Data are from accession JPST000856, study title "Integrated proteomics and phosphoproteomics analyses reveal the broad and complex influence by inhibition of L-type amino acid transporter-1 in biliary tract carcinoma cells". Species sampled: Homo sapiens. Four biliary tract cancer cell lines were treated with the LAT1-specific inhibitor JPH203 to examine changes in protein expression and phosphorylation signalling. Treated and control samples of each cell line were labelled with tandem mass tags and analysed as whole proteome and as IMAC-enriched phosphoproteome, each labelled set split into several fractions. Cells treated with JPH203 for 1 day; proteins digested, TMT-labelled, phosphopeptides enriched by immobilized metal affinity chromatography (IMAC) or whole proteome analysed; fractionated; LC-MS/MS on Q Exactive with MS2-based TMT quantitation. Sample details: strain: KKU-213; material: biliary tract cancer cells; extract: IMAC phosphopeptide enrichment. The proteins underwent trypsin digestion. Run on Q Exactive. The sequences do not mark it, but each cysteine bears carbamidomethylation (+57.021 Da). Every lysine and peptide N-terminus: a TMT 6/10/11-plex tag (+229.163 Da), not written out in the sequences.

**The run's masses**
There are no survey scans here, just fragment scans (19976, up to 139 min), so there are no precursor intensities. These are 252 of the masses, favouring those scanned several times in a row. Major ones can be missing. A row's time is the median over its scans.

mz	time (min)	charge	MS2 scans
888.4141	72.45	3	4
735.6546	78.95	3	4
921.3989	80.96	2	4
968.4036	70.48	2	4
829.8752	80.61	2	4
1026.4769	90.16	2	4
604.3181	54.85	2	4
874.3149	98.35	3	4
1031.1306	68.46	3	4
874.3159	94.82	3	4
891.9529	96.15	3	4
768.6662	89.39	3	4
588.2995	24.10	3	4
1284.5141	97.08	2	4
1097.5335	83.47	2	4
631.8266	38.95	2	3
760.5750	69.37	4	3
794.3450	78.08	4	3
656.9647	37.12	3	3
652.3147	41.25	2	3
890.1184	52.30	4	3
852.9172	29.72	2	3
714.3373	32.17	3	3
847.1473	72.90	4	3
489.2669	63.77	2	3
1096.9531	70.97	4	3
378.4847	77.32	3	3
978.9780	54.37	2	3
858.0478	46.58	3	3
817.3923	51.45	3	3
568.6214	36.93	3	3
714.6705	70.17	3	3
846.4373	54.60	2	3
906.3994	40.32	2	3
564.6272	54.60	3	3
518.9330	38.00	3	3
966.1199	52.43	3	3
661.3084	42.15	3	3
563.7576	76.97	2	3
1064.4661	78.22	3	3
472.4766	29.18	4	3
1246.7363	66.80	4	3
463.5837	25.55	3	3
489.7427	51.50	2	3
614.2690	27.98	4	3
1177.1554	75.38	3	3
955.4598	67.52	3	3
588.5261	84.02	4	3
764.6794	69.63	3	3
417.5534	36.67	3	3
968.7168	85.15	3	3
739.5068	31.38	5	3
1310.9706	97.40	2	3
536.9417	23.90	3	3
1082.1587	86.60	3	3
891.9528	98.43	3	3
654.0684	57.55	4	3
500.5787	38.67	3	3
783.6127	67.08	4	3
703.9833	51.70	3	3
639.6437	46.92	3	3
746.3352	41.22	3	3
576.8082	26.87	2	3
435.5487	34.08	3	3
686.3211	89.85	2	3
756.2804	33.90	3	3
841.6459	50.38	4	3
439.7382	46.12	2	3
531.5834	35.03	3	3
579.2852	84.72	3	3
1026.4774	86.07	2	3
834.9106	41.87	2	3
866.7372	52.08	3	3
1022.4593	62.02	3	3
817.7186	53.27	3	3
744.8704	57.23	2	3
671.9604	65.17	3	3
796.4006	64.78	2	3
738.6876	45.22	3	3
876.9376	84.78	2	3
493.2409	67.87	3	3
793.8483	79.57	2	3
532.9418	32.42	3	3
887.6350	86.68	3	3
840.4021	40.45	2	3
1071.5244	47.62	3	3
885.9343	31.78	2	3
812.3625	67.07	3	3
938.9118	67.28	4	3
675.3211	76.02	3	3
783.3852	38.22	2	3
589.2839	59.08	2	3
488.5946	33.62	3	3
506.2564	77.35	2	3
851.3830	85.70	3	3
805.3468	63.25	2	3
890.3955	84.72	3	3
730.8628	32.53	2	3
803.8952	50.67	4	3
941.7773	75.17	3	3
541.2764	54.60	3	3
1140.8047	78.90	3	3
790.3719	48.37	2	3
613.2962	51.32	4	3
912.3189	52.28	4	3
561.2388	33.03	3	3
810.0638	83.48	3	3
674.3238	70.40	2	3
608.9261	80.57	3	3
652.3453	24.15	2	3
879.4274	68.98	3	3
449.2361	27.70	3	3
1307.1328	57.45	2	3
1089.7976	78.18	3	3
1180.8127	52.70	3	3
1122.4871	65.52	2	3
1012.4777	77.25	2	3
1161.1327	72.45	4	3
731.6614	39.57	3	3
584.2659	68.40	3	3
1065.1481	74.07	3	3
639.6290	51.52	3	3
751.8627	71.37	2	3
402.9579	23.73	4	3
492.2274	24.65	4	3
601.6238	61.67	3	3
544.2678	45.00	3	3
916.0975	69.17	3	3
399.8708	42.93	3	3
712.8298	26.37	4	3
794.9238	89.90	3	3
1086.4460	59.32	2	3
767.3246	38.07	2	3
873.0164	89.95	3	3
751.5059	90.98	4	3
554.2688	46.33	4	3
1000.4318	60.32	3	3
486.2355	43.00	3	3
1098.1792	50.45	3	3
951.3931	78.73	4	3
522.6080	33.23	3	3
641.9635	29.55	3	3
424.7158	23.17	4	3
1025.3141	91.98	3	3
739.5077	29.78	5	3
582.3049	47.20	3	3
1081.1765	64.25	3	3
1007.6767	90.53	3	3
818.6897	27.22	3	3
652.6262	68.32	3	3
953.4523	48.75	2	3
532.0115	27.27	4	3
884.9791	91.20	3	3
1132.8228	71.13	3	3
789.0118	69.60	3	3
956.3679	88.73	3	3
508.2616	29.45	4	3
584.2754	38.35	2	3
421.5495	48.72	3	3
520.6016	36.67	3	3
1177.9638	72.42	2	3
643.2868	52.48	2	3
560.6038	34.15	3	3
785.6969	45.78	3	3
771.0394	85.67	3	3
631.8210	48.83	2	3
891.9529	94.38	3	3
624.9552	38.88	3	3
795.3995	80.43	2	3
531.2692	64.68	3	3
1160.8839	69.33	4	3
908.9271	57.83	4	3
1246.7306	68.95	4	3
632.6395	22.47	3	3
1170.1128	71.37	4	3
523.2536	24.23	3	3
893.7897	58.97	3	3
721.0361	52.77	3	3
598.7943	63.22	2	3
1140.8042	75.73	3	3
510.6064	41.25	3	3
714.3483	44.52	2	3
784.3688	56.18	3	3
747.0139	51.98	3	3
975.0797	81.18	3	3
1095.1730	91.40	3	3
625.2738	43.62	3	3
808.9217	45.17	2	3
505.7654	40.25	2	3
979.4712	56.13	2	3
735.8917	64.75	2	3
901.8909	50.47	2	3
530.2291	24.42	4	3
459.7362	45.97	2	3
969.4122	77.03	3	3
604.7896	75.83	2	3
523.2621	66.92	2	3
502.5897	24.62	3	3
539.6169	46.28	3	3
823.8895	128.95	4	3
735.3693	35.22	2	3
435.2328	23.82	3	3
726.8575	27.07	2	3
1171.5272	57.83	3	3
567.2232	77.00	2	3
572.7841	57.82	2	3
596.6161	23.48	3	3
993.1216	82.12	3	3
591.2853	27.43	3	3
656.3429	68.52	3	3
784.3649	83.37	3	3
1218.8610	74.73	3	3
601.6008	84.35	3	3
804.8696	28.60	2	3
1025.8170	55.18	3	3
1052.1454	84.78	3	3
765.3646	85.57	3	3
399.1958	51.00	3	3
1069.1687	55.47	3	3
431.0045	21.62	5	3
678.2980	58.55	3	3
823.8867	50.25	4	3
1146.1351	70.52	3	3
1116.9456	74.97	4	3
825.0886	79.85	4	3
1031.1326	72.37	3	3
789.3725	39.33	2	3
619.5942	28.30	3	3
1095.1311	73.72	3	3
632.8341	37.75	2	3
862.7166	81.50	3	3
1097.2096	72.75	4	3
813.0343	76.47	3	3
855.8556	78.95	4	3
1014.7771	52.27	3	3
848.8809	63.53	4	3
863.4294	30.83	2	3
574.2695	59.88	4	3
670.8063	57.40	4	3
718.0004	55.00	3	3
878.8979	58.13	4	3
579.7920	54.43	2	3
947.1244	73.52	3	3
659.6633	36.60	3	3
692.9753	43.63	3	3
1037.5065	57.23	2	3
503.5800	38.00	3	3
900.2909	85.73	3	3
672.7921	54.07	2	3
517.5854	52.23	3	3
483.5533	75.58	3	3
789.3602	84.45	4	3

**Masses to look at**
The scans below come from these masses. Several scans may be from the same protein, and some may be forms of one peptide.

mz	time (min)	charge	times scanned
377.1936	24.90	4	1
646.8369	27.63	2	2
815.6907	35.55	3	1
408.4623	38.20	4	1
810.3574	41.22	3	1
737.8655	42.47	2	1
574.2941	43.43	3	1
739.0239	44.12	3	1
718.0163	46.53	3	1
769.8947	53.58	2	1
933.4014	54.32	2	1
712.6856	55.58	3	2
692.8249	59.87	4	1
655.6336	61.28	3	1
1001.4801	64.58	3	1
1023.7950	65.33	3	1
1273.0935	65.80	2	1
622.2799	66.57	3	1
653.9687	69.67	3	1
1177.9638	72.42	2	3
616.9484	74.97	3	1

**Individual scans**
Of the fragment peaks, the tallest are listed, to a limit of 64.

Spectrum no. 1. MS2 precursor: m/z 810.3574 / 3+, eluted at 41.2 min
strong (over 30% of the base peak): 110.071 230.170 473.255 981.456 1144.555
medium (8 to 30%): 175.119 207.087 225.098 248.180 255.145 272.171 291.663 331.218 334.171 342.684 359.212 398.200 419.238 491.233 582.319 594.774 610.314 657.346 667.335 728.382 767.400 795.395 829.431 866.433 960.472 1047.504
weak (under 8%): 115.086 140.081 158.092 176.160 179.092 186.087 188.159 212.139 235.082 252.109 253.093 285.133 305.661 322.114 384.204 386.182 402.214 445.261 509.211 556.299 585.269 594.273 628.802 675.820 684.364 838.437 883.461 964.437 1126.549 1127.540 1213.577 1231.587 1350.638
Assignment: ENHGQADHS[Phospho]PSMTATHFPR (confidence 0.99)
Interpreted peaks:
| m/z | ion |
|---|---|
| 110.071 | H immonium |
| 1144.555 | y10 |
| 230.170 | intact tag |
| 981.456 | b7 |
| 473.255 | b2 |
| 272.171 | y2 |
| 610.314 | b3 |
| 175.119 | y1 |
| 667.335 | b4 |
| 795.395 | b5 |
| 582.319 | a3 |
| 398.200 | b5^2+ |
| 829.431 | y7 |
| 359.212 | b1 |
| 255.145 | y2-NH3 |
| 728.382 | y6 |
| 1047.504 | y9 |
| 334.171 | b4^2+ |
| 866.433 | b6 |
| 419.238 | y3 |
| 491.233 | b7^2+ |
| 960.472 | y8 |
| 331.218 | a1 |
| 594.774 | b9-H3PO4^2+ isotope |
| 657.346 | y5 |
| 767.400 | a5 |
| 225.098 | internal DH-CO |
| 594.273 | b9-H3PO4^2+ |
| 305.661 | b3^2+ |
| 556.299 | y4 |
| 285.133 | internal HF |
| 675.820 | y12-H3PO4^2+ |
| 1213.577 | y11-H3PO4 |
| 158.092 | y1-NH3 |
| 964.437 | b7-NH3 |
| 252.109 | internal NH |
| 386.182 | internal THF |
| 1350.638 | y12-H3PO4 |
| 838.437 | a6 |
| 402.214 | y3-NH3 |
| 253.093 | internal DH |
| 186.087 | internal GQ |
| 445.261 | a2 |
| 1126.549 | y10-H2O |

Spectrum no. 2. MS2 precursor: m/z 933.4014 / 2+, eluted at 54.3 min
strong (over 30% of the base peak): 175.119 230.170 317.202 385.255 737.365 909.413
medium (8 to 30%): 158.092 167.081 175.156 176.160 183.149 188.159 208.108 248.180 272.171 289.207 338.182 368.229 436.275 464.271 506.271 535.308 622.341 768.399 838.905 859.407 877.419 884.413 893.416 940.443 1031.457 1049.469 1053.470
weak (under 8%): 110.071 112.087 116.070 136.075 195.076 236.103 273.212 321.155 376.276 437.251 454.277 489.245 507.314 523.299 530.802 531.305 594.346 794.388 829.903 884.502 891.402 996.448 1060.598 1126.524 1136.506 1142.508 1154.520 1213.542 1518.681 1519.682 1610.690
Assignment: SFASDGDSGTCS[Phospho]PLR (confidence 0.99)
Interpreted peaks:
| m/z | ion |
|---|---|
| 230.170 | intact tag |
| 175.119 | y1 |
| 385.255 | y3 |
| 737.365 | b5 |
| 317.202 | b1 |
| 909.413 | b7 |
| 464.271 | b2 |
| 535.308 | b3 |
| 436.275 | a2 |
| 289.207 | a1 |
| 859.407 | y8-H3PO4 |
| 622.341 | b4 |
| 1031.457 | y10-H3PO4 |
| 884.413 | parent-H3PO4^2+ |
| 158.092 | y1-NH3 |
| 1053.470 | b9 |
| 368.229 | y3-NH3 |
| 507.314 | a3 |
| 1126.524 | a10 |
| 1154.520 | b10 |
| 454.277 | y4-H3PO4 |
| 112.087 | R-NH3 immonium |
| 996.448 | b8 |
| 1136.506 | b10-H2O |
| 594.346 | a4 |
| 891.402 | b7-H2O |
| 794.388 | b6 |

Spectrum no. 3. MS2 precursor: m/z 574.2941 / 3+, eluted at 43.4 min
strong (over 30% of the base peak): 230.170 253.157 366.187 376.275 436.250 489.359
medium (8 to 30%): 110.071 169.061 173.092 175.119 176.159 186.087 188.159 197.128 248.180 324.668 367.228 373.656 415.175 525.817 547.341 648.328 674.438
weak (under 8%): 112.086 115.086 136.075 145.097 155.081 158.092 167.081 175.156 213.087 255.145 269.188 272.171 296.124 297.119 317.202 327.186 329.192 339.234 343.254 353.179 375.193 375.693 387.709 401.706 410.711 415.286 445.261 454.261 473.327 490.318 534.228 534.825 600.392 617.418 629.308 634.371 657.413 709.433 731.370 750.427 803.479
Assignment: HS[Phospho]PDTAEGQLK (confidence 0.99)
Interpreted peaks:
| m/z | ion |
|---|---|
| 230.170 | intact tag |
| 376.275 | y1 |
| 436.250 | b2-H3PO4 |
| 489.359 | y2 |
| 674.438 | y4 |
| 324.668 | b4-H3PO4^2+ |
| 415.175 | b5-H2O^2+ |
| 367.228 | b1 |
| 110.071 | H immonium |
| 373.656 | b4^2+ |
| 648.328 | b4-H3PO4 |
| 186.087 | internal GQ |
| 173.092 | internal TA |
| 410.711 | b6-H3PO4^2+ |
| 339.234 | a1 |
| 600.392 | y3-NH3 |
| 803.479 | y5 |
| 213.087 | internal PD |
| 617.418 | y3 |
| 657.413 | y4-NH3 |
| 534.228 | b2 |
| 155.081 | internal TA-H2O |
| 145.097 | internal TA-CO |
| 158.092 | internal GQ-CO |
| 375.193 | b5-H3PO4^2+ |

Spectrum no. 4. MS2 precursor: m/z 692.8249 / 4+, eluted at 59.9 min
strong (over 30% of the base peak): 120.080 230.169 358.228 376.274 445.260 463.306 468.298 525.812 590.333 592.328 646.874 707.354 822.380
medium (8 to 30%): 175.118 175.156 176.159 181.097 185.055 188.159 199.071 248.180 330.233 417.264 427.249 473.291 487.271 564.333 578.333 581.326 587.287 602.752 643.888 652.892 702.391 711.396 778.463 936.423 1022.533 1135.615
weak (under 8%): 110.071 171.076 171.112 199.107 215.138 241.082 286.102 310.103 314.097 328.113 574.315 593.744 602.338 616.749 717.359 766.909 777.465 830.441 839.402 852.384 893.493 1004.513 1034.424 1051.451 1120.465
Assignment: QSFDDNDS[Phospho]EELEDKDSK (confidence 0.99)
Interpreted peaks:
| m/z | ion |
|---|---|
| 230.169 | intact tag |
| 445.260 | b2 |
| 822.380 | b5 |
| 590.333 | y6^2+ |
| 463.306 | y2 |
| 707.354 | b4 |
| 468.298 | y4^2+ |
| 358.228 | b1 |
| 120.080 | F immonium |
| 646.874 | y7^2+ |
| 525.812 | y5^2+ |
| 592.328 | b3 |
| 376.274 | y1 |
| 578.333 | y3 |
| 711.396 | y8^2+ |
| 936.423 | b6 |
| 564.333 | a3 |
| 330.233 | a1 |
| 581.326 | y6-H2O^2+ |
| 427.249 | b2-H2O |
| 417.264 | a2 |
| 473.291 | internal DK |
| 702.391 | y8-H2O^2+ |
| 717.359 | internal EDKD |
| 574.315 | b3-H2O |
| 766.909 | y9-H2O^2+ |
| 1034.424 | b7-NH3 |
| 1051.451 | b7 |
| 1120.465 | b8-H3PO4 |

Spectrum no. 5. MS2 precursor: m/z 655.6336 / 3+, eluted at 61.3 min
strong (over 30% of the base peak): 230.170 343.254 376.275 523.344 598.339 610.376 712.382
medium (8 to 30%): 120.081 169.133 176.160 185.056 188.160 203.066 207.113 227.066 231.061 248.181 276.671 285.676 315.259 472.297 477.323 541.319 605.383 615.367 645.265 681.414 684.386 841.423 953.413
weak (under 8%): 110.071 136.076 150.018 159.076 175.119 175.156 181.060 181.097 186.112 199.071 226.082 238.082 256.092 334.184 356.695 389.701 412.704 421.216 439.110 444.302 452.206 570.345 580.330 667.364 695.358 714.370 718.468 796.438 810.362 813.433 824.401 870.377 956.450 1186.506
Assignment: IES[Phospho]GNEDDDASFK (confidence 0.99)
Interpreted peaks:
| m/z | ion |
|---|---|
| 376.275 | y1 |
| 230.170 | intact tag |
| 523.344 | y2 |
| 610.376 | y3 |
| 343.254 | b1 |
| 712.382 | b5-H3PO4 |
| 598.339 | b4-H3PO4 |
| 120.081 | F immonium |
| 315.259 | a1 |
| 472.297 | b2 |
| 231.061 | internal DD |
| 541.319 | b3-H3PO4 |
| 681.414 | y4 |
| 841.423 | b6-H3PO4 |
| 203.066 | internal DD-CO |
| 159.076 | internal AS |
| 810.362 | b5 |
| 956.450 | b7-H3PO4 |
| 1186.506 | b9-H3PO4 |
| 796.438 | y5 |
| 444.302 | a2 |

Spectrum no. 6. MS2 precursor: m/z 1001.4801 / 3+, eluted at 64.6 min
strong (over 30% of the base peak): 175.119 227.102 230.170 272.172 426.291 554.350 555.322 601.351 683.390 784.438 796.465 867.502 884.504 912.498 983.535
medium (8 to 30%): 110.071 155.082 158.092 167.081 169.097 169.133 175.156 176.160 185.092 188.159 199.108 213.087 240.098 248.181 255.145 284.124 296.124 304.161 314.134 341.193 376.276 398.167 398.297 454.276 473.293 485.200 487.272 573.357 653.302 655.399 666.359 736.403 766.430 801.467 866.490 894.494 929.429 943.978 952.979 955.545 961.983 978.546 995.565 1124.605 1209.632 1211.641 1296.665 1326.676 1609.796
Assignment: PVQETQAPESPGENSEQALQTLS[Phospho]PR (confidence 0.99)
Interpreted peaks:
| m/z | ion |
|---|---|
| 272.172 | y2 |
| 912.498 | b6 |
| 983.535 | b7 |
| 230.170 | intact tag |
| 683.390 | b4 |
| 175.119 | y1 |
| 426.291 | b2 |
| 554.350 | b3 |
| 784.438 | b5 |
| 555.322 | y5-H3PO4 |
| 867.502 | y8-H3PO4 |
| 796.465 | y7-H3PO4 |
| 227.102 | internal PE |
| 884.504 | a6 |
| 341.193 | y3-H3PO4 |
| 284.124 | internal PGE |
| 155.082 | internal PG |
| 454.276 | y4-H3PO4 |
| 314.134 | internal PES |
| 1209.632 | b9 |
| 199.108 | internal PE-CO |
| 398.167 | internal PGEN |
| 894.494 | b6-H2O |
| 995.565 | y9-H3PO4 |
| 1211.641 | y11-H3PO4 |
| 955.545 | a7 |
| 766.430 | b5-H2O |
| 655.399 | a4 |
| 296.124 | internal PES-H2O |
| 398.297 | a2 |
| 185.092 | internal SP |
| 1296.665 | b10 |
| 666.359 | b4-NH3 |
| 1124.605 | y10-H3PO4 |
| 653.302 | y5 |
| 167.081 | internal SP-H2O |
| 169.097 | internal AP |
| 255.145 | y2-NH3 |
| 485.200 | internal PGENS |
| 158.092 | y1-NH3 |

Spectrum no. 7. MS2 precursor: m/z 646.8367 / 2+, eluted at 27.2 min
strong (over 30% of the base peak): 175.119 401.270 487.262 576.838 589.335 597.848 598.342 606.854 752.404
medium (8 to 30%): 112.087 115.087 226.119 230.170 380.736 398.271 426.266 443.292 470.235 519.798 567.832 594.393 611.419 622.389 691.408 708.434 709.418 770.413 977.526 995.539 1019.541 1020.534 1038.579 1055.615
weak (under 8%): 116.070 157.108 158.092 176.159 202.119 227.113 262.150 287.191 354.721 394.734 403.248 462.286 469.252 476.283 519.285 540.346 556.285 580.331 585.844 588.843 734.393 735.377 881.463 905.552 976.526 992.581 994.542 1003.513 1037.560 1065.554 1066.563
Assignment: GRPVS[Phospho]PQSR (confidence 0.99)
Interpreted peaks:
| m/z | ion |
|---|---|
| 597.848 | parent-H3PO4^2+ |
| 487.262 | y4 |
| 752.404 | y7-H3PO4 |
| 175.119 | y1 |
| 708.434 | b5-H3PO4 |
| 230.170 | intact tag |
| 426.266 | b2-NH3 |
| 443.292 | b2 |
| 112.087 | R-NH3 immonium |
| 622.389 | b4-NH3 |
| 470.235 | y4-NH3 |
| 262.150 | y2 |
| 158.092 | y1-NH3 |
| 556.285 | y5-H3PO4 |
| 469.252 | y4-H2O |
| 287.191 | b1 |
| 354.721 | b5-H3PO4^2+ |
| 403.248 | b6-H3PO4^2+ |
| 540.346 | b3 |
| 157.108 | y1-H2O |

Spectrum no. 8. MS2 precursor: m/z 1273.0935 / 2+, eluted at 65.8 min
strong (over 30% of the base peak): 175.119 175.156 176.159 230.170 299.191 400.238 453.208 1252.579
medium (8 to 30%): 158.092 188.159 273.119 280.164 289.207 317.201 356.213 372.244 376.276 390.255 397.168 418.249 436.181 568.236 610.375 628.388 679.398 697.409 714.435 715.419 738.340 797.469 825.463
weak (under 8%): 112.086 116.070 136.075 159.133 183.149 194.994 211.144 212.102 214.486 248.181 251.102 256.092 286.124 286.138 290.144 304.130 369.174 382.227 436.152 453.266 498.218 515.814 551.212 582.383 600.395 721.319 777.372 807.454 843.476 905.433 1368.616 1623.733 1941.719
Assignment: STPLSQPS[Phospho]AN[Deamidated]GVQTEGLDYDR (confidence 0.65) or STPLSQPS[Phospho]ANGVQTEGLDYDR via the M+1 peak (confidence 0.20) or S[Phospho]TPLSQPSANGVQTEGLDYDR via the M+1 peak (confidence 0.05)
Interpreted peaks (best match):
| m/z | ion |
|---|---|
| 230.170 | intact tag |
| 175.119 | y1 |
| 453.208 | y3 |
| 1252.579 | y11 |
| 400.238 | b2-H2O |
| 738.340 | y6 |
| 418.249 | b2 |
| 628.388 | b4 |
| 697.409 | b5-H2O |
| 825.463 | b6-H2O |
| 317.201 | b1 |
| 158.092 | y1-NH3 |
| 436.181 | y3-NH3 |
| 273.119 | y2-NH3 |
| 715.419 | b5 |
| 610.375 | b4-H2O |
| 390.255 | a2 |
| 568.236 | y4 |
| 289.207 | a1 |
| 843.476 | b6 |
| 551.212 | y4-NH3 |
| 183.149 | internal PL-CO |
| 211.144 | internal PL |
| 600.395 | a4 |
| 286.138 | internal GLD |
| 721.319 | y6-NH3 |
| 136.075 | Y immonium |
| 112.086 | R-NH3 immonium |
| 290.144 | y2 |

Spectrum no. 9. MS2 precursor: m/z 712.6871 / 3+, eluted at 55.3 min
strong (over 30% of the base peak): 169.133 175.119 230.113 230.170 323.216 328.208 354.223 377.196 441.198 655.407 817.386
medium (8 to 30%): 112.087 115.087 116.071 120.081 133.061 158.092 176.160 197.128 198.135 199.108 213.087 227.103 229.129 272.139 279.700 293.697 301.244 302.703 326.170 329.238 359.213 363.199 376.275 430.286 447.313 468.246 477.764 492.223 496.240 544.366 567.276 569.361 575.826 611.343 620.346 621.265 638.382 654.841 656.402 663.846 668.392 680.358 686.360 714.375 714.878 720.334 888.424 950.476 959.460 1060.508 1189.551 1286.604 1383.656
Assignment: VTRS[Phospho]PPETAAPVEDMAR (confidence 0.99)
Interpreted peaks:
| m/z | ion |
|---|---|
| 377.196 | y3 |
| 817.386 | y7 |
| 175.119 | y1 |
| 230.170 | intact tag |
| 655.407 | b4-H3PO4 |
| 328.208 | b4-H3PO4^2+ |
| 169.133 | internal PV-CO |
| 441.198 | internal PVED |
| 293.697 | b3^2+ |
| 329.238 | b1 |
| 430.286 | b2 |
| 492.223 | y4 |
| 1060.508 | y10 |
| 621.265 | y5 |
| 888.424 | y8 |
| 1383.656 | y13 |
| 197.128 | internal PV |
| 158.092 | y1-NH3 |
| 959.460 | y9 |
| 112.087 | R-NH3 immonium |
| 229.129 | y2-NH3 |
| 720.334 | y6 |
| 227.103 | internal PE |
| 611.343 | b10-H3PO4^2+ |
| 301.244 | a1 |
| 567.276 | internal PPETAA |
| 569.361 | b3-NH3 |
| 1286.604 | y12 |
| 199.108 | internal PE-CO |
| 326.170 | internal PVE |
| 496.240 | internal PPETA |
| 1189.551 | y11 |
| 575.826 | b9-H3PO4^2+ |

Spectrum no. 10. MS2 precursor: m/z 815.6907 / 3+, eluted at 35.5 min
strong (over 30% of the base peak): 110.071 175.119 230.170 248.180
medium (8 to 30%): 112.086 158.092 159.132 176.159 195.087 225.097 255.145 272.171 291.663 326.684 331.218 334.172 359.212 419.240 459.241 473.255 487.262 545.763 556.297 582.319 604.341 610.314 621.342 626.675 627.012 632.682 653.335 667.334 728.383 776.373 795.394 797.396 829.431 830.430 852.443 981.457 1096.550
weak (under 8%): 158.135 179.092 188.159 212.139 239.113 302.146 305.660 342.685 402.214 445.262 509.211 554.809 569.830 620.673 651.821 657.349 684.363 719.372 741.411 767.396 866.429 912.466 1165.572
Relative to scan 1, the neutral mass is about 16.00 Da heavier. Shared peaks include scan 1's b7, y1, y2, y3, y4, y5, y6 and y7.
Assignment: ENHGQADHS[Phospho]PSM[Oxidation]TATHFPR (confidence 0.75) or ENHGQADHSPS[Phospho]M[Oxidation]TATHFPR (confidence 0.20)
Localization is not certain.
Interpreted peaks (best match):
| m/z | ion |
|---|---|
| 110.071 | H immonium |
| 230.170 | intact tag |
| 175.119 | y1 |
| 981.457 | b7 |
| 272.171 | y2 |
| 1096.550 | y10-CH4SO |
| 582.319 | a3 |
| 255.145 | y2-NH3 |
| 795.394 | b5 |
| 667.334 | b4 |
| 473.255 | b2 |
| 419.240 | y3 |
| 728.383 | y6 |
| 359.212 | b1 |
| 610.314 | b3 |
| 112.086 | R-NH3 immonium |
| 334.172 | b4^2+ |
| 331.218 | a1 |
| 158.092 | y1-NH3 |
| 556.297 | y4 |
| 829.431 | y7 |
| 195.087 | internal HG |
| 767.396 | a5 |
| 402.214 | y3-NH3 |
| 239.113 | internal TH |
| 657.349 | y5 |
| 305.660 | b3^2+ |
| 866.429 | b6 |
| 912.466 | y8-CH4SO |
| 445.262 | a2 |

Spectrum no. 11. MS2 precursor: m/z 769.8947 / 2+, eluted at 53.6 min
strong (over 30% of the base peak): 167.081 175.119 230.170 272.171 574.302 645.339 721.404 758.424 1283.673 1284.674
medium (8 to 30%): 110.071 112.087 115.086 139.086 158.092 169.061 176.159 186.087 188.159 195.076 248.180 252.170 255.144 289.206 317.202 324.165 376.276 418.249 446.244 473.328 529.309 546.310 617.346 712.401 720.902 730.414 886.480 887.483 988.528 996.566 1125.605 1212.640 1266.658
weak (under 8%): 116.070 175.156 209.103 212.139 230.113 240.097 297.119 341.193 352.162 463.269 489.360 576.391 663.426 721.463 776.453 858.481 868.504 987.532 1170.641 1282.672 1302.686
Assignment: SEQALQTLS[Phospho]PR (confidence 0.99)
Interpreted peaks:
| m/z | ion |
|---|---|
| 230.170 | intact tag |
| 272.171 | y2 |
| 175.119 | y1 |
| 645.339 | b4 |
| 758.424 | b5 |
| 574.302 | b3 |
| 446.244 | b2 |
| 317.202 | b1 |
| 255.144 | y2-NH3 |
| 886.480 | b6 |
| 158.092 | y1-NH3 |
| 418.249 | a2 |
| 546.310 | a3 |
| 617.346 | a4 |
| 720.902 | parent-H3PO4^2+ |
| 289.206 | a1 |
| 112.087 | R-NH3 immonium |
| 987.532 | b7 |
| 341.193 | y3-H3PO4 |
| 858.481 | a6 |

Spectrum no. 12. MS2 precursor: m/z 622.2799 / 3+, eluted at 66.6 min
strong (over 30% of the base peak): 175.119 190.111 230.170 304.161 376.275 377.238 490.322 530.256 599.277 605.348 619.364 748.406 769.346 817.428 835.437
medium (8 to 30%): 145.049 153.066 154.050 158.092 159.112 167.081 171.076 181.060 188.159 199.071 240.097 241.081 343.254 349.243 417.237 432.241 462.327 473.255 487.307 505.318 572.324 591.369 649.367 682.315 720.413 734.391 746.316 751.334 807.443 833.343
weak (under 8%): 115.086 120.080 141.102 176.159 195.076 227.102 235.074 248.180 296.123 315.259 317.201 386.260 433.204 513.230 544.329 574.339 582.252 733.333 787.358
Assignment: FLEESVSM[Oxidation]S[Phospho]PEER (confidence 0.98)
Interpreted peaks:
| m/z | ion |
|---|---|
| 230.170 | intact tag |
| 619.364 | b3 |
| 377.238 | b1 |
| 490.322 | b2 |
| 748.406 | b4 |
| 530.256 | y4 |
| 599.277 | y5-H3PO4 |
| 817.428 | b5-H2O |
| 835.437 | b5 |
| 175.119 | y1 |
| 304.161 | y2 |
| 720.413 | a4 |
| 807.443 | a5 |
| 833.343 | y7-H3PO4 |
| 591.369 | a3 |
| 462.327 | a2 |
| 349.243 | a1 |
| 746.316 | y6-H3PO4 |
| 158.092 | y1-NH3 |
| 433.204 | y3 |
| 227.102 | internal PE |
| 513.230 | y4-NH3 |
| 120.080 | F immonium |
| 235.074 | internal SM[Oxidation] |

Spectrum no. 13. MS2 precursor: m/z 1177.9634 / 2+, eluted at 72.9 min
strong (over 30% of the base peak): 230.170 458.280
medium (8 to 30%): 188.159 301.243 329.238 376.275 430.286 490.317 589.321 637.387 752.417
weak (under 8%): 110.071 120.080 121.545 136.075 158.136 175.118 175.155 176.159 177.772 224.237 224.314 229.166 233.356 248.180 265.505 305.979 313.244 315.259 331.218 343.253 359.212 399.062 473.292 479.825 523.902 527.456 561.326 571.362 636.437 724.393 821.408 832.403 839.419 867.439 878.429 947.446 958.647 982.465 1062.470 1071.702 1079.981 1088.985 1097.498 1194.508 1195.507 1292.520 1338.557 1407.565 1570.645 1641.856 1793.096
Assignment: VEMYS[Phospho]GS[Phospho]DDDDDFNK (confidence 0.99)
Interpreted peaks:
| m/z | ion |
|---|---|
| 230.170 | intact tag |
| 458.280 | b2 |
| 637.387 | y3 |
| 329.238 | b1 |
| 589.321 | b3 |
| 376.275 | y1 |
| 301.243 | a1 |
| 490.317 | y2 |
| 752.417 | y4 |
| 430.286 | a2 |
| 561.326 | a3 |
| 821.408 | b5-H3PO4 |
| 867.439 | y5 |
| 1097.498 | y7 |
| 982.465 | y6 |
| 136.075 | Y immonium |
| 1338.557 | y10-H3PO4 |
| 473.292 | y2-NH3 |
| 878.429 | b6-H3PO4 |
| 1194.508 | y8-H2O |
| 120.080 | F immonium |

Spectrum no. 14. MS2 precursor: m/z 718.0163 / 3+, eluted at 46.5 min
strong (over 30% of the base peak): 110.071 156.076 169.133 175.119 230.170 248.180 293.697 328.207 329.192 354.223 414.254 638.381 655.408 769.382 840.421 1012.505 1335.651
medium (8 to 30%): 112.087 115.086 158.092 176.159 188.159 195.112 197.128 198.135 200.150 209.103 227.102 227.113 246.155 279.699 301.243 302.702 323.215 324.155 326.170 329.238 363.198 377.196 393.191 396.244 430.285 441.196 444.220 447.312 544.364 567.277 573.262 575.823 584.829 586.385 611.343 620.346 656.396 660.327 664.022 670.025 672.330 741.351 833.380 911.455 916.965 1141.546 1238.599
Compared with scan 9, this peptide measures about 15.99 Da heavier. Recurring here: scan 9's b1, b2, b3^2+ and y1. Shifted by that mass: scan 9's y3 to 393.191, y7 to 833.380.
Assignment: VTRS[Phospho]PPETAAPVEDM[Oxidation]AR (confidence 0.98)
Interpreted peaks:
| m/z | ion |
|---|---|
| 769.382 | y7-CH4SO |
| 230.170 | intact tag |
| 655.408 | b4-H3PO4 |
| 329.192 | y3-CH4SO |
| 328.207 | b4-H3PO4^2+ |
| 175.119 | y1 |
| 1335.651 | y13-CH4SO |
| 293.697 | b3^2+ |
| 840.421 | y8-CH4SO |
| 1012.505 | y10-CH4SO |
| 329.238 | b1 |
| 911.455 | y9-CH4SO |
| 430.285 | b2 |
| 444.220 | y4-CH4SO |
| 1238.599 | y12-CH4SO |
| 112.087 | R-NH3 immonium |
| 833.380 | y7 |
| 301.243 | a1 |
| 573.262 | y5-CH4SO |
| 586.385 | b3 |
| 575.823 | b9-H3PO4^2+ |
| 158.092 | y1-NH3 |
| 672.330 | y6-CH4SO |
| 326.170 | internal PVE |
| 441.196 | internal PVED |
| 1141.546 | y11-CH4SO |
| 660.327 | b10^2+ |
| 246.155 | y2 |
| 324.155 | internal PPE |
| 393.191 | y3 |
| 567.277 | internal PPETAA |
| 377.196 | b4^2+ |
| 611.343 | b10-H3PO4^2+ |

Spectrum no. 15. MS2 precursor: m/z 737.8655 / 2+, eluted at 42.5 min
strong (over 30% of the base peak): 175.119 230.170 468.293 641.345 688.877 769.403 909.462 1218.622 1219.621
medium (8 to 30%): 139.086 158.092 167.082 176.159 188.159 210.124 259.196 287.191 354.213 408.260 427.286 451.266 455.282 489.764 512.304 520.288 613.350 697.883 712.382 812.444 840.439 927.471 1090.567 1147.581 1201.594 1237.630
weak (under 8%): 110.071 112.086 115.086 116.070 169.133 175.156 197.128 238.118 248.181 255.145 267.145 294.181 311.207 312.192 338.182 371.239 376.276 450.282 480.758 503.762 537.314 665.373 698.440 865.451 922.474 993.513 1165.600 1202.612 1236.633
Assignment: GPAGEAGAS[Phospho]PPVR (confidence 0.99)
Interpreted peaks:
| m/z | ion |
|---|---|
| 468.293 | y4 |
| 230.170 | intact tag |
| 688.877 | parent-H3PO4^2+ |
| 175.119 | y1 |
| 769.403 | b7 |
| 641.345 | b5 |
| 909.462 | b9-H3PO4 |
| 287.191 | b1 |
| 712.382 | b6 |
| 451.266 | y4-NH3 |
| 354.213 | y3-NH3 |
| 613.350 | a5 |
| 259.196 | a1 |
| 512.304 | b4 |
| 455.282 | b3 |
| 427.286 | a3 |
| 1090.567 | y12-H3PO4 |
| 812.444 | a8 |
| 840.439 | b8 |
| 158.092 | y1-NH3 |
| 450.282 | y4-H2O |
| 922.474 | y10-H3PO4 |
| 169.133 | internal PV-CO |
| 112.086 | R-NH3 immonium |
| 371.239 | y3 |
| 993.513 | y11-H3PO4 |
| 294.181 | internal PPV |
| 865.451 | y9-H3PO4 |
| 197.128 | internal PV |
| 537.314 | y5-H3PO4 |
| 665.373 | y7-H3PO4 |

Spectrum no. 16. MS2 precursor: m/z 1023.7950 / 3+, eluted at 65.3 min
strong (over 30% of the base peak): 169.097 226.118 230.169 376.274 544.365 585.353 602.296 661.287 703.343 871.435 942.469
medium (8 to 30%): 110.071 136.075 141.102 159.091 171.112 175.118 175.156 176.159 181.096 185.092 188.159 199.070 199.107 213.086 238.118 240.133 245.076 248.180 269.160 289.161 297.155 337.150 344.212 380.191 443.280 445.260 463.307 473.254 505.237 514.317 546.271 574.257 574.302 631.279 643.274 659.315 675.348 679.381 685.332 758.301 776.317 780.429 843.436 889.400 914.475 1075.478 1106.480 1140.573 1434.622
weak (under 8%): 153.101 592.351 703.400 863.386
Assignment: NEETPAAPTPAGATGGSSAWLDSS[Phospho]SENR (confidence 0.90)
Interpreted peaks:
| m/z | ion |
|---|---|
| 942.469 | b7 |
| 703.343 | b4 |
| 230.169 | intact tag |
| 871.435 | b6 |
| 602.296 | b3 |
| 661.287 | y6-H3PO4 |
| 226.118 | internal PAG |
| 169.097 | internal PA |
| 175.118 | y1 |
| 141.102 | internal PA-CO |
| 843.436 | a6 |
| 675.348 | a4 |
| 473.254 | b2 |
| 297.155 | internal PAGA |
| 289.161 | y2 |
| 914.475 | a7 |
| 171.112 | internal TP-CO |
| 574.302 | a3 |
| 685.332 | b4-H2O |
| 199.107 | internal TP |
| 776.317 | y7-H3PO4 |
| 889.400 | y8-H3PO4 |
| 1140.573 | b9 |
| 1075.478 | y9-H3PO4 |
| 181.096 | internal TP-H2O |
| 344.212 | b1 |
| 505.237 | y4 |
| 240.133 | internal PAA |
| 445.260 | a2 |
| 574.257 | y5-H3PO4 |
| 159.091 | W immonium |
| 1434.622 | y14-H3PO4 |

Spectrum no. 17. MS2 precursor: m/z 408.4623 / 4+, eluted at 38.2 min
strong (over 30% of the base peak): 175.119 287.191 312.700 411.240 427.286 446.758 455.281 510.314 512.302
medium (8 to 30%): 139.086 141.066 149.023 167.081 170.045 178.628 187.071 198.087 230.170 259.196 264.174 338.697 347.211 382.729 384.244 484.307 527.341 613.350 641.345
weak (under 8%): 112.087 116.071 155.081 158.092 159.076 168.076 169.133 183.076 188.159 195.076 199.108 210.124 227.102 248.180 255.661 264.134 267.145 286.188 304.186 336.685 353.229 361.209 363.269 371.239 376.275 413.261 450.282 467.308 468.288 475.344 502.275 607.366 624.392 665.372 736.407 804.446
Relative to scan 15, this peptide measures about 156.10 Da heavier. The peaks in common include that scan's b1, b3, b4, b5 and y1. Shifted by that mass: scan 15's y3 to 527.341 (y4 here), y4 to 624.392 (y5 here).
Assignment: GPAGEAGAS[Phospho]PPVRR (confidence 0.99)
Interpreted peaks:
| m/z | ion |
|---|---|
| 287.191 | b1 |
| 512.302 | b4 |
| 455.281 | b3 |
| 175.119 | y1 |
| 312.700 | y5^2+ |
| 427.286 | a3 |
| 446.758 | y9-H3PO4^2+ |
| 510.314 | y4-NH3 |
| 411.240 | y8-H3PO4^2+ |
| 230.170 | intact tag |
| 641.345 | b5 |
| 347.211 | y6-H3PO4^2+ |
| 527.341 | y4 |
| 613.350 | a5 |
| 259.196 | a1 |
| 187.071 | internal GE |
| 484.307 | a4 |
| 264.174 | y4^2+ |
| 382.729 | y7-H3PO4^2+ |
| 384.244 | b2 |
| 112.087 | R-NH3 immonium |
| 607.366 | y5-NH3 |
| 159.076 | internal GE-CO |
| 624.392 | y5 |
| 304.186 | y5-NH3^2+ |
| 450.282 | internal PPVR |
| 353.229 | internal PVR |
| 158.092 | y1-NH3 |
| 255.661 | y4-NH3^2+ |
| 413.261 | y3-NH3 |

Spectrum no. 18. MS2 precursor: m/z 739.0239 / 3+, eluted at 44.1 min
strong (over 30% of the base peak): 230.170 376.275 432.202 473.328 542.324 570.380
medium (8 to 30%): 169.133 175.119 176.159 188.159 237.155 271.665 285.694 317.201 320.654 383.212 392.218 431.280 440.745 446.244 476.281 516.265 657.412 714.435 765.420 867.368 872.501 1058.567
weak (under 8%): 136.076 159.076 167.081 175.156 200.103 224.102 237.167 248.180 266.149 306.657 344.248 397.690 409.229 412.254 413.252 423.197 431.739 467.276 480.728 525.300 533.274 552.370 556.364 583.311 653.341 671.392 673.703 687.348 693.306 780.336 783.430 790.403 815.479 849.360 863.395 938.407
Assignment: SRS[Phospho]PGS[Phospho]PVGEGTGSPPK (confidence 0.98)
Interpreted peaks:
| m/z | ion |
|---|---|
| 473.328 | y2 |
| 570.380 | y3 |
| 376.275 | y1 |
| 230.170 | intact tag |
| 542.324 | b3-H3PO4 |
| 432.202 | b6-H3PO4^2+ |
| 285.694 | y3^2+ |
| 271.665 | b3-H3PO4^2+ |
| 714.435 | y5 |
| 320.654 | b3^2+ |
| 657.412 | y4 |
| 1058.567 | y9 |
| 872.501 | y7 |
| 317.201 | b1 |
| 237.155 | b2^2+ |
| 863.395 | b6-H3PO4 |
| 237.167 | y2^2+ |
| 397.690 | b5^2+ |
| 159.076 | internal GT |
| 552.370 | y3-H2O |
| 815.479 | y6 |
| 480.728 | b7-H3PO4^2+ |

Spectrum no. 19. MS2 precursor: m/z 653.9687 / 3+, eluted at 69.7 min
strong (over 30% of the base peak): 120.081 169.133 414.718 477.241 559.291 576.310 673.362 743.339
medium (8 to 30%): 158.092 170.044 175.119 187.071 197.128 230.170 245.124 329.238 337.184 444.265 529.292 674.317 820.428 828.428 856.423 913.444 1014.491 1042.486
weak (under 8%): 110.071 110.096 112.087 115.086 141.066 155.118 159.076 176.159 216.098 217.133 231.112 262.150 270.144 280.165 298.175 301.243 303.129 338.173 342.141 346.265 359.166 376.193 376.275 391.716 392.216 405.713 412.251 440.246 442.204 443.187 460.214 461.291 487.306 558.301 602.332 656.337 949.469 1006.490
Assignment: VDDDS[Phospho]LGEFPVTNSR (confidence 0.99)
Interpreted peaks:
| m/z | ion |
|---|---|
| 120.081 | F immonium |
| 673.362 | y6 |
| 743.339 | b5-H3PO4 |
| 477.241 | y4 |
| 169.133 | internal PV-CO |
| 559.291 | b3 |
| 576.310 | y5 |
| 674.317 | b4 |
| 230.170 | intact tag |
| 444.265 | b2 |
| 913.444 | b7-H3PO4 |
| 1042.486 | b8-H3PO4 |
| 820.428 | y7 |
| 329.238 | b1 |
| 197.128 | internal PV |
| 856.423 | b6-H3PO4 |
| 175.119 | y1 |
| 187.071 | internal GE |
| 245.124 | y2-NH3 |
| 337.184 | y6^2+ |
| 158.092 | y1-NH3 |
| 301.243 | a1 |
| 656.337 | y6-NH3 |
| 376.193 | y3 |
| 460.214 | y4-NH3 |
| 359.166 | y3-NH3 |
| 262.150 | y2 |
| 298.175 | internal PVT |
| 216.098 | internal TN |
| 1006.490 | y9 |
| 303.129 | internal TNS |
| 558.301 | y5-H2O |
| 112.087 | R-NH3 immonium |
| 159.076 | internal GE-CO |
| 280.165 | internal PVT-H2O |
| 949.469 | y8 |

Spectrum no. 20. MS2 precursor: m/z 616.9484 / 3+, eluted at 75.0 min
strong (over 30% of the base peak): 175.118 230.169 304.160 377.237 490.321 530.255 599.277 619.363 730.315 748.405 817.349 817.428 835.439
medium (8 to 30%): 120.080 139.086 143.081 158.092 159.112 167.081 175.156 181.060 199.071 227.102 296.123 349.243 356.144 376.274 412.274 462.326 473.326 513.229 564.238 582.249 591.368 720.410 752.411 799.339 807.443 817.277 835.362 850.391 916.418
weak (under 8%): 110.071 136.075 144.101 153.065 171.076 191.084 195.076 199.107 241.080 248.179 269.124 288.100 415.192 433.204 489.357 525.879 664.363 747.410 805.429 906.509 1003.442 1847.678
Relative to scan 12, this peptide measures about 15.99 Da lighter. The peaks in common include that scan's b2, b3, b4, b5, y1, y2, y3 and y4.
Assignment: FLEESVSMS[Phospho]PEER (confidence 0.99)
Interpreted peaks:
| m/z | ion |
|---|---|
| 619.363 | b3 |
| 748.405 | b4 |
| 377.237 | b1 |
| 230.169 | intact tag |
| 817.349 | y7-H3PO4 |
| 490.321 | b2 |
| 530.255 | y4 |
| 817.428 | b5-H2O |
| 835.439 | b5 |
| 175.118 | y1 |
| 599.277 | y5-H3PO4 |
| 304.160 | y2 |
| 730.315 | y6-H3PO4 |
| 720.410 | a4 |
| 349.243 | a1 |
| 591.368 | a3 |
| 120.080 | F immonium |
| 807.443 | a5 |
| 227.102 | internal PE |
| 916.418 | y8-H3PO4 |
| 462.326 | a2 |
| 158.092 | y1-NH3 |
| 513.229 | y4-NH3 |
| 356.144 | internal PEE |
| 199.107 | internal PE-CO |
| 1003.442 | y9-H3PO4 |
| 415.192 | y3-H2O |
| 433.204 | y3 |

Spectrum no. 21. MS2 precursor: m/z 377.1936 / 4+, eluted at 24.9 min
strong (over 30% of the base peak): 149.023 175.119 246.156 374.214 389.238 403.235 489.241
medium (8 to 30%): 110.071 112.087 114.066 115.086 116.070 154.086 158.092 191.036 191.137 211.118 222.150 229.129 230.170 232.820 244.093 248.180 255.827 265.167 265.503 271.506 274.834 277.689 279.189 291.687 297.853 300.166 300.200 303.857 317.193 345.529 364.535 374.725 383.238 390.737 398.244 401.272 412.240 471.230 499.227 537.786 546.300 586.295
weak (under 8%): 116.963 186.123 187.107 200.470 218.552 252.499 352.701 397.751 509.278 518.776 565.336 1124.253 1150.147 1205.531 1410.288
Assignment: GRRPS[Phospho]GPDGAAR (confidence 0.99)
Interpreted peaks:
| m/z | ion |
|---|---|
| 374.214 | y4 |
| 175.119 | y1 |
| 246.156 | y2 |
| 489.241 | y5 |
| 158.092 | y1-NH3 |
| 112.087 | R-NH3 immonium |
| 383.238 | b5-H3PO4^2+ |
| 229.129 | y2-NH3 |
| 232.820 | b4^3+ |
| 317.193 | y3 |
| 230.170 | intact tag |
| 291.687 | b3-NH3^2+ |
| 300.166 | y3-NH3 |
| 300.200 | b3^2+ |
| 471.230 | y5-H2O |
| 244.093 | internal DGA |
| 586.295 | y6 |
| 222.150 | b2^2+ |
| 546.300 | b9-H3PO4^2+ |
| 352.701 | parent-H3PO4^4+ |
| 200.470 | b3^3+ |

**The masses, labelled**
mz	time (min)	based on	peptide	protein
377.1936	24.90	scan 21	GRRPS[Phospho]GPDGAAR	PHC3
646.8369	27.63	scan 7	GRPVS[Phospho]PQSR	TANC1
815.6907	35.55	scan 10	ENHGQADHS[Phospho]PSM[Oxidation]TATHFPR (site uncertain)	SH3BP1 (or a close relative)
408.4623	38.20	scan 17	GPAGEAGAS[Phospho]PPVRR	SNTB2
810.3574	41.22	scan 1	ENHGQADHS[Phospho]PSMTATHFPR	SH3BP1 (or a close relative)
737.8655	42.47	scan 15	GPAGEAGAS[Phospho]PPVR	SNTB2
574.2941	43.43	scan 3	HS[Phospho]PDTAEGQLK	RICTOR
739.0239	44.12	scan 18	SRS[Phospho]PGS[Phospho]PVGEGTGSPPK	ADD1
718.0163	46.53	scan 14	VTRS[Phospho]PPETAAPVEDM[Oxidation]AR	SH3BP1 (or a close relative)
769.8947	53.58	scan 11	SEQALQTLS[Phospho]PR	MAVS
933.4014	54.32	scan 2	SFASDGDSGTCS[Phospho]PLR	ADD1
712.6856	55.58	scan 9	VTRS[Phospho]PPETAAPVEDMAR	SH3BP1 (or a close relative)
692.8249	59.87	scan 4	QSFDDNDS[Phospho]EELEDKDSK	EIF5B
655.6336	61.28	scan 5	IES[Phospho]GNEDDDASFK	EIF5B
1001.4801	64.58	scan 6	PVQETQAPESPGENSEQALQTLS[Phospho]PR	MAVS
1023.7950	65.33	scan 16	NEETPAAPTPAGATGGSSAWLDSS[Phospho]SENR	MAVS
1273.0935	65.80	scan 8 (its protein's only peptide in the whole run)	STPLSQPS[Phospho]AN[Deamidated]GVQTEGLDYDR (modification uncertain)	ENAH (rests on one peptide)
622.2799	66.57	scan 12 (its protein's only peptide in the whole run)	FLEESVSM[Oxidation]S[Phospho]PEER	UCHL3 (rests on one peptide)
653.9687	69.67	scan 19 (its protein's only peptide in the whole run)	VDDDS[Phospho]LGEFPVTNSR	DPF2 (rests on one peptide)
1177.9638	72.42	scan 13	VEMYS[Phospho]GS[Phospho]DDDDDFNK	EIF5B
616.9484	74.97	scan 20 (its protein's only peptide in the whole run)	FLEESVSMS[Phospho]PEER	UCHL3 (rests on one peptide)

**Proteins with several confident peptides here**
- Scans 1, 9, 10 and 14: 2 peptides of SH3 domain-binding protein 1 (SH3BP1, Q9Y3L3). These scans cover residues 254-272 and 547-563 of its 701 residues. Each could also come from a close relative.
- Scans 2 and 18: 2 peptides of Alpha-adducin (ADD1, P35611). These scans cover residues 353-369 and 420-434 of its 737 residues.
- Scans 4, 5 and 13: 3 peptides of Eukaryotic translation initiation factor 5B (EIF5B, O60841). These scans cover residues 106-122, 131-145 and 212-224 of its 1220 residues.
- Scans 6, 11 and 16: 3 peptides of Mitochondrial antiviral-signaling protein (MAVS, Q7Z434). These scans cover residues 143-167 and 385-412 of its 540 residues.
- Scans 15 and 17: 2 peptides of Beta-2-syntrophin (SNTB2, Q13425). These scans cover residues 102-115 of its 540 residues.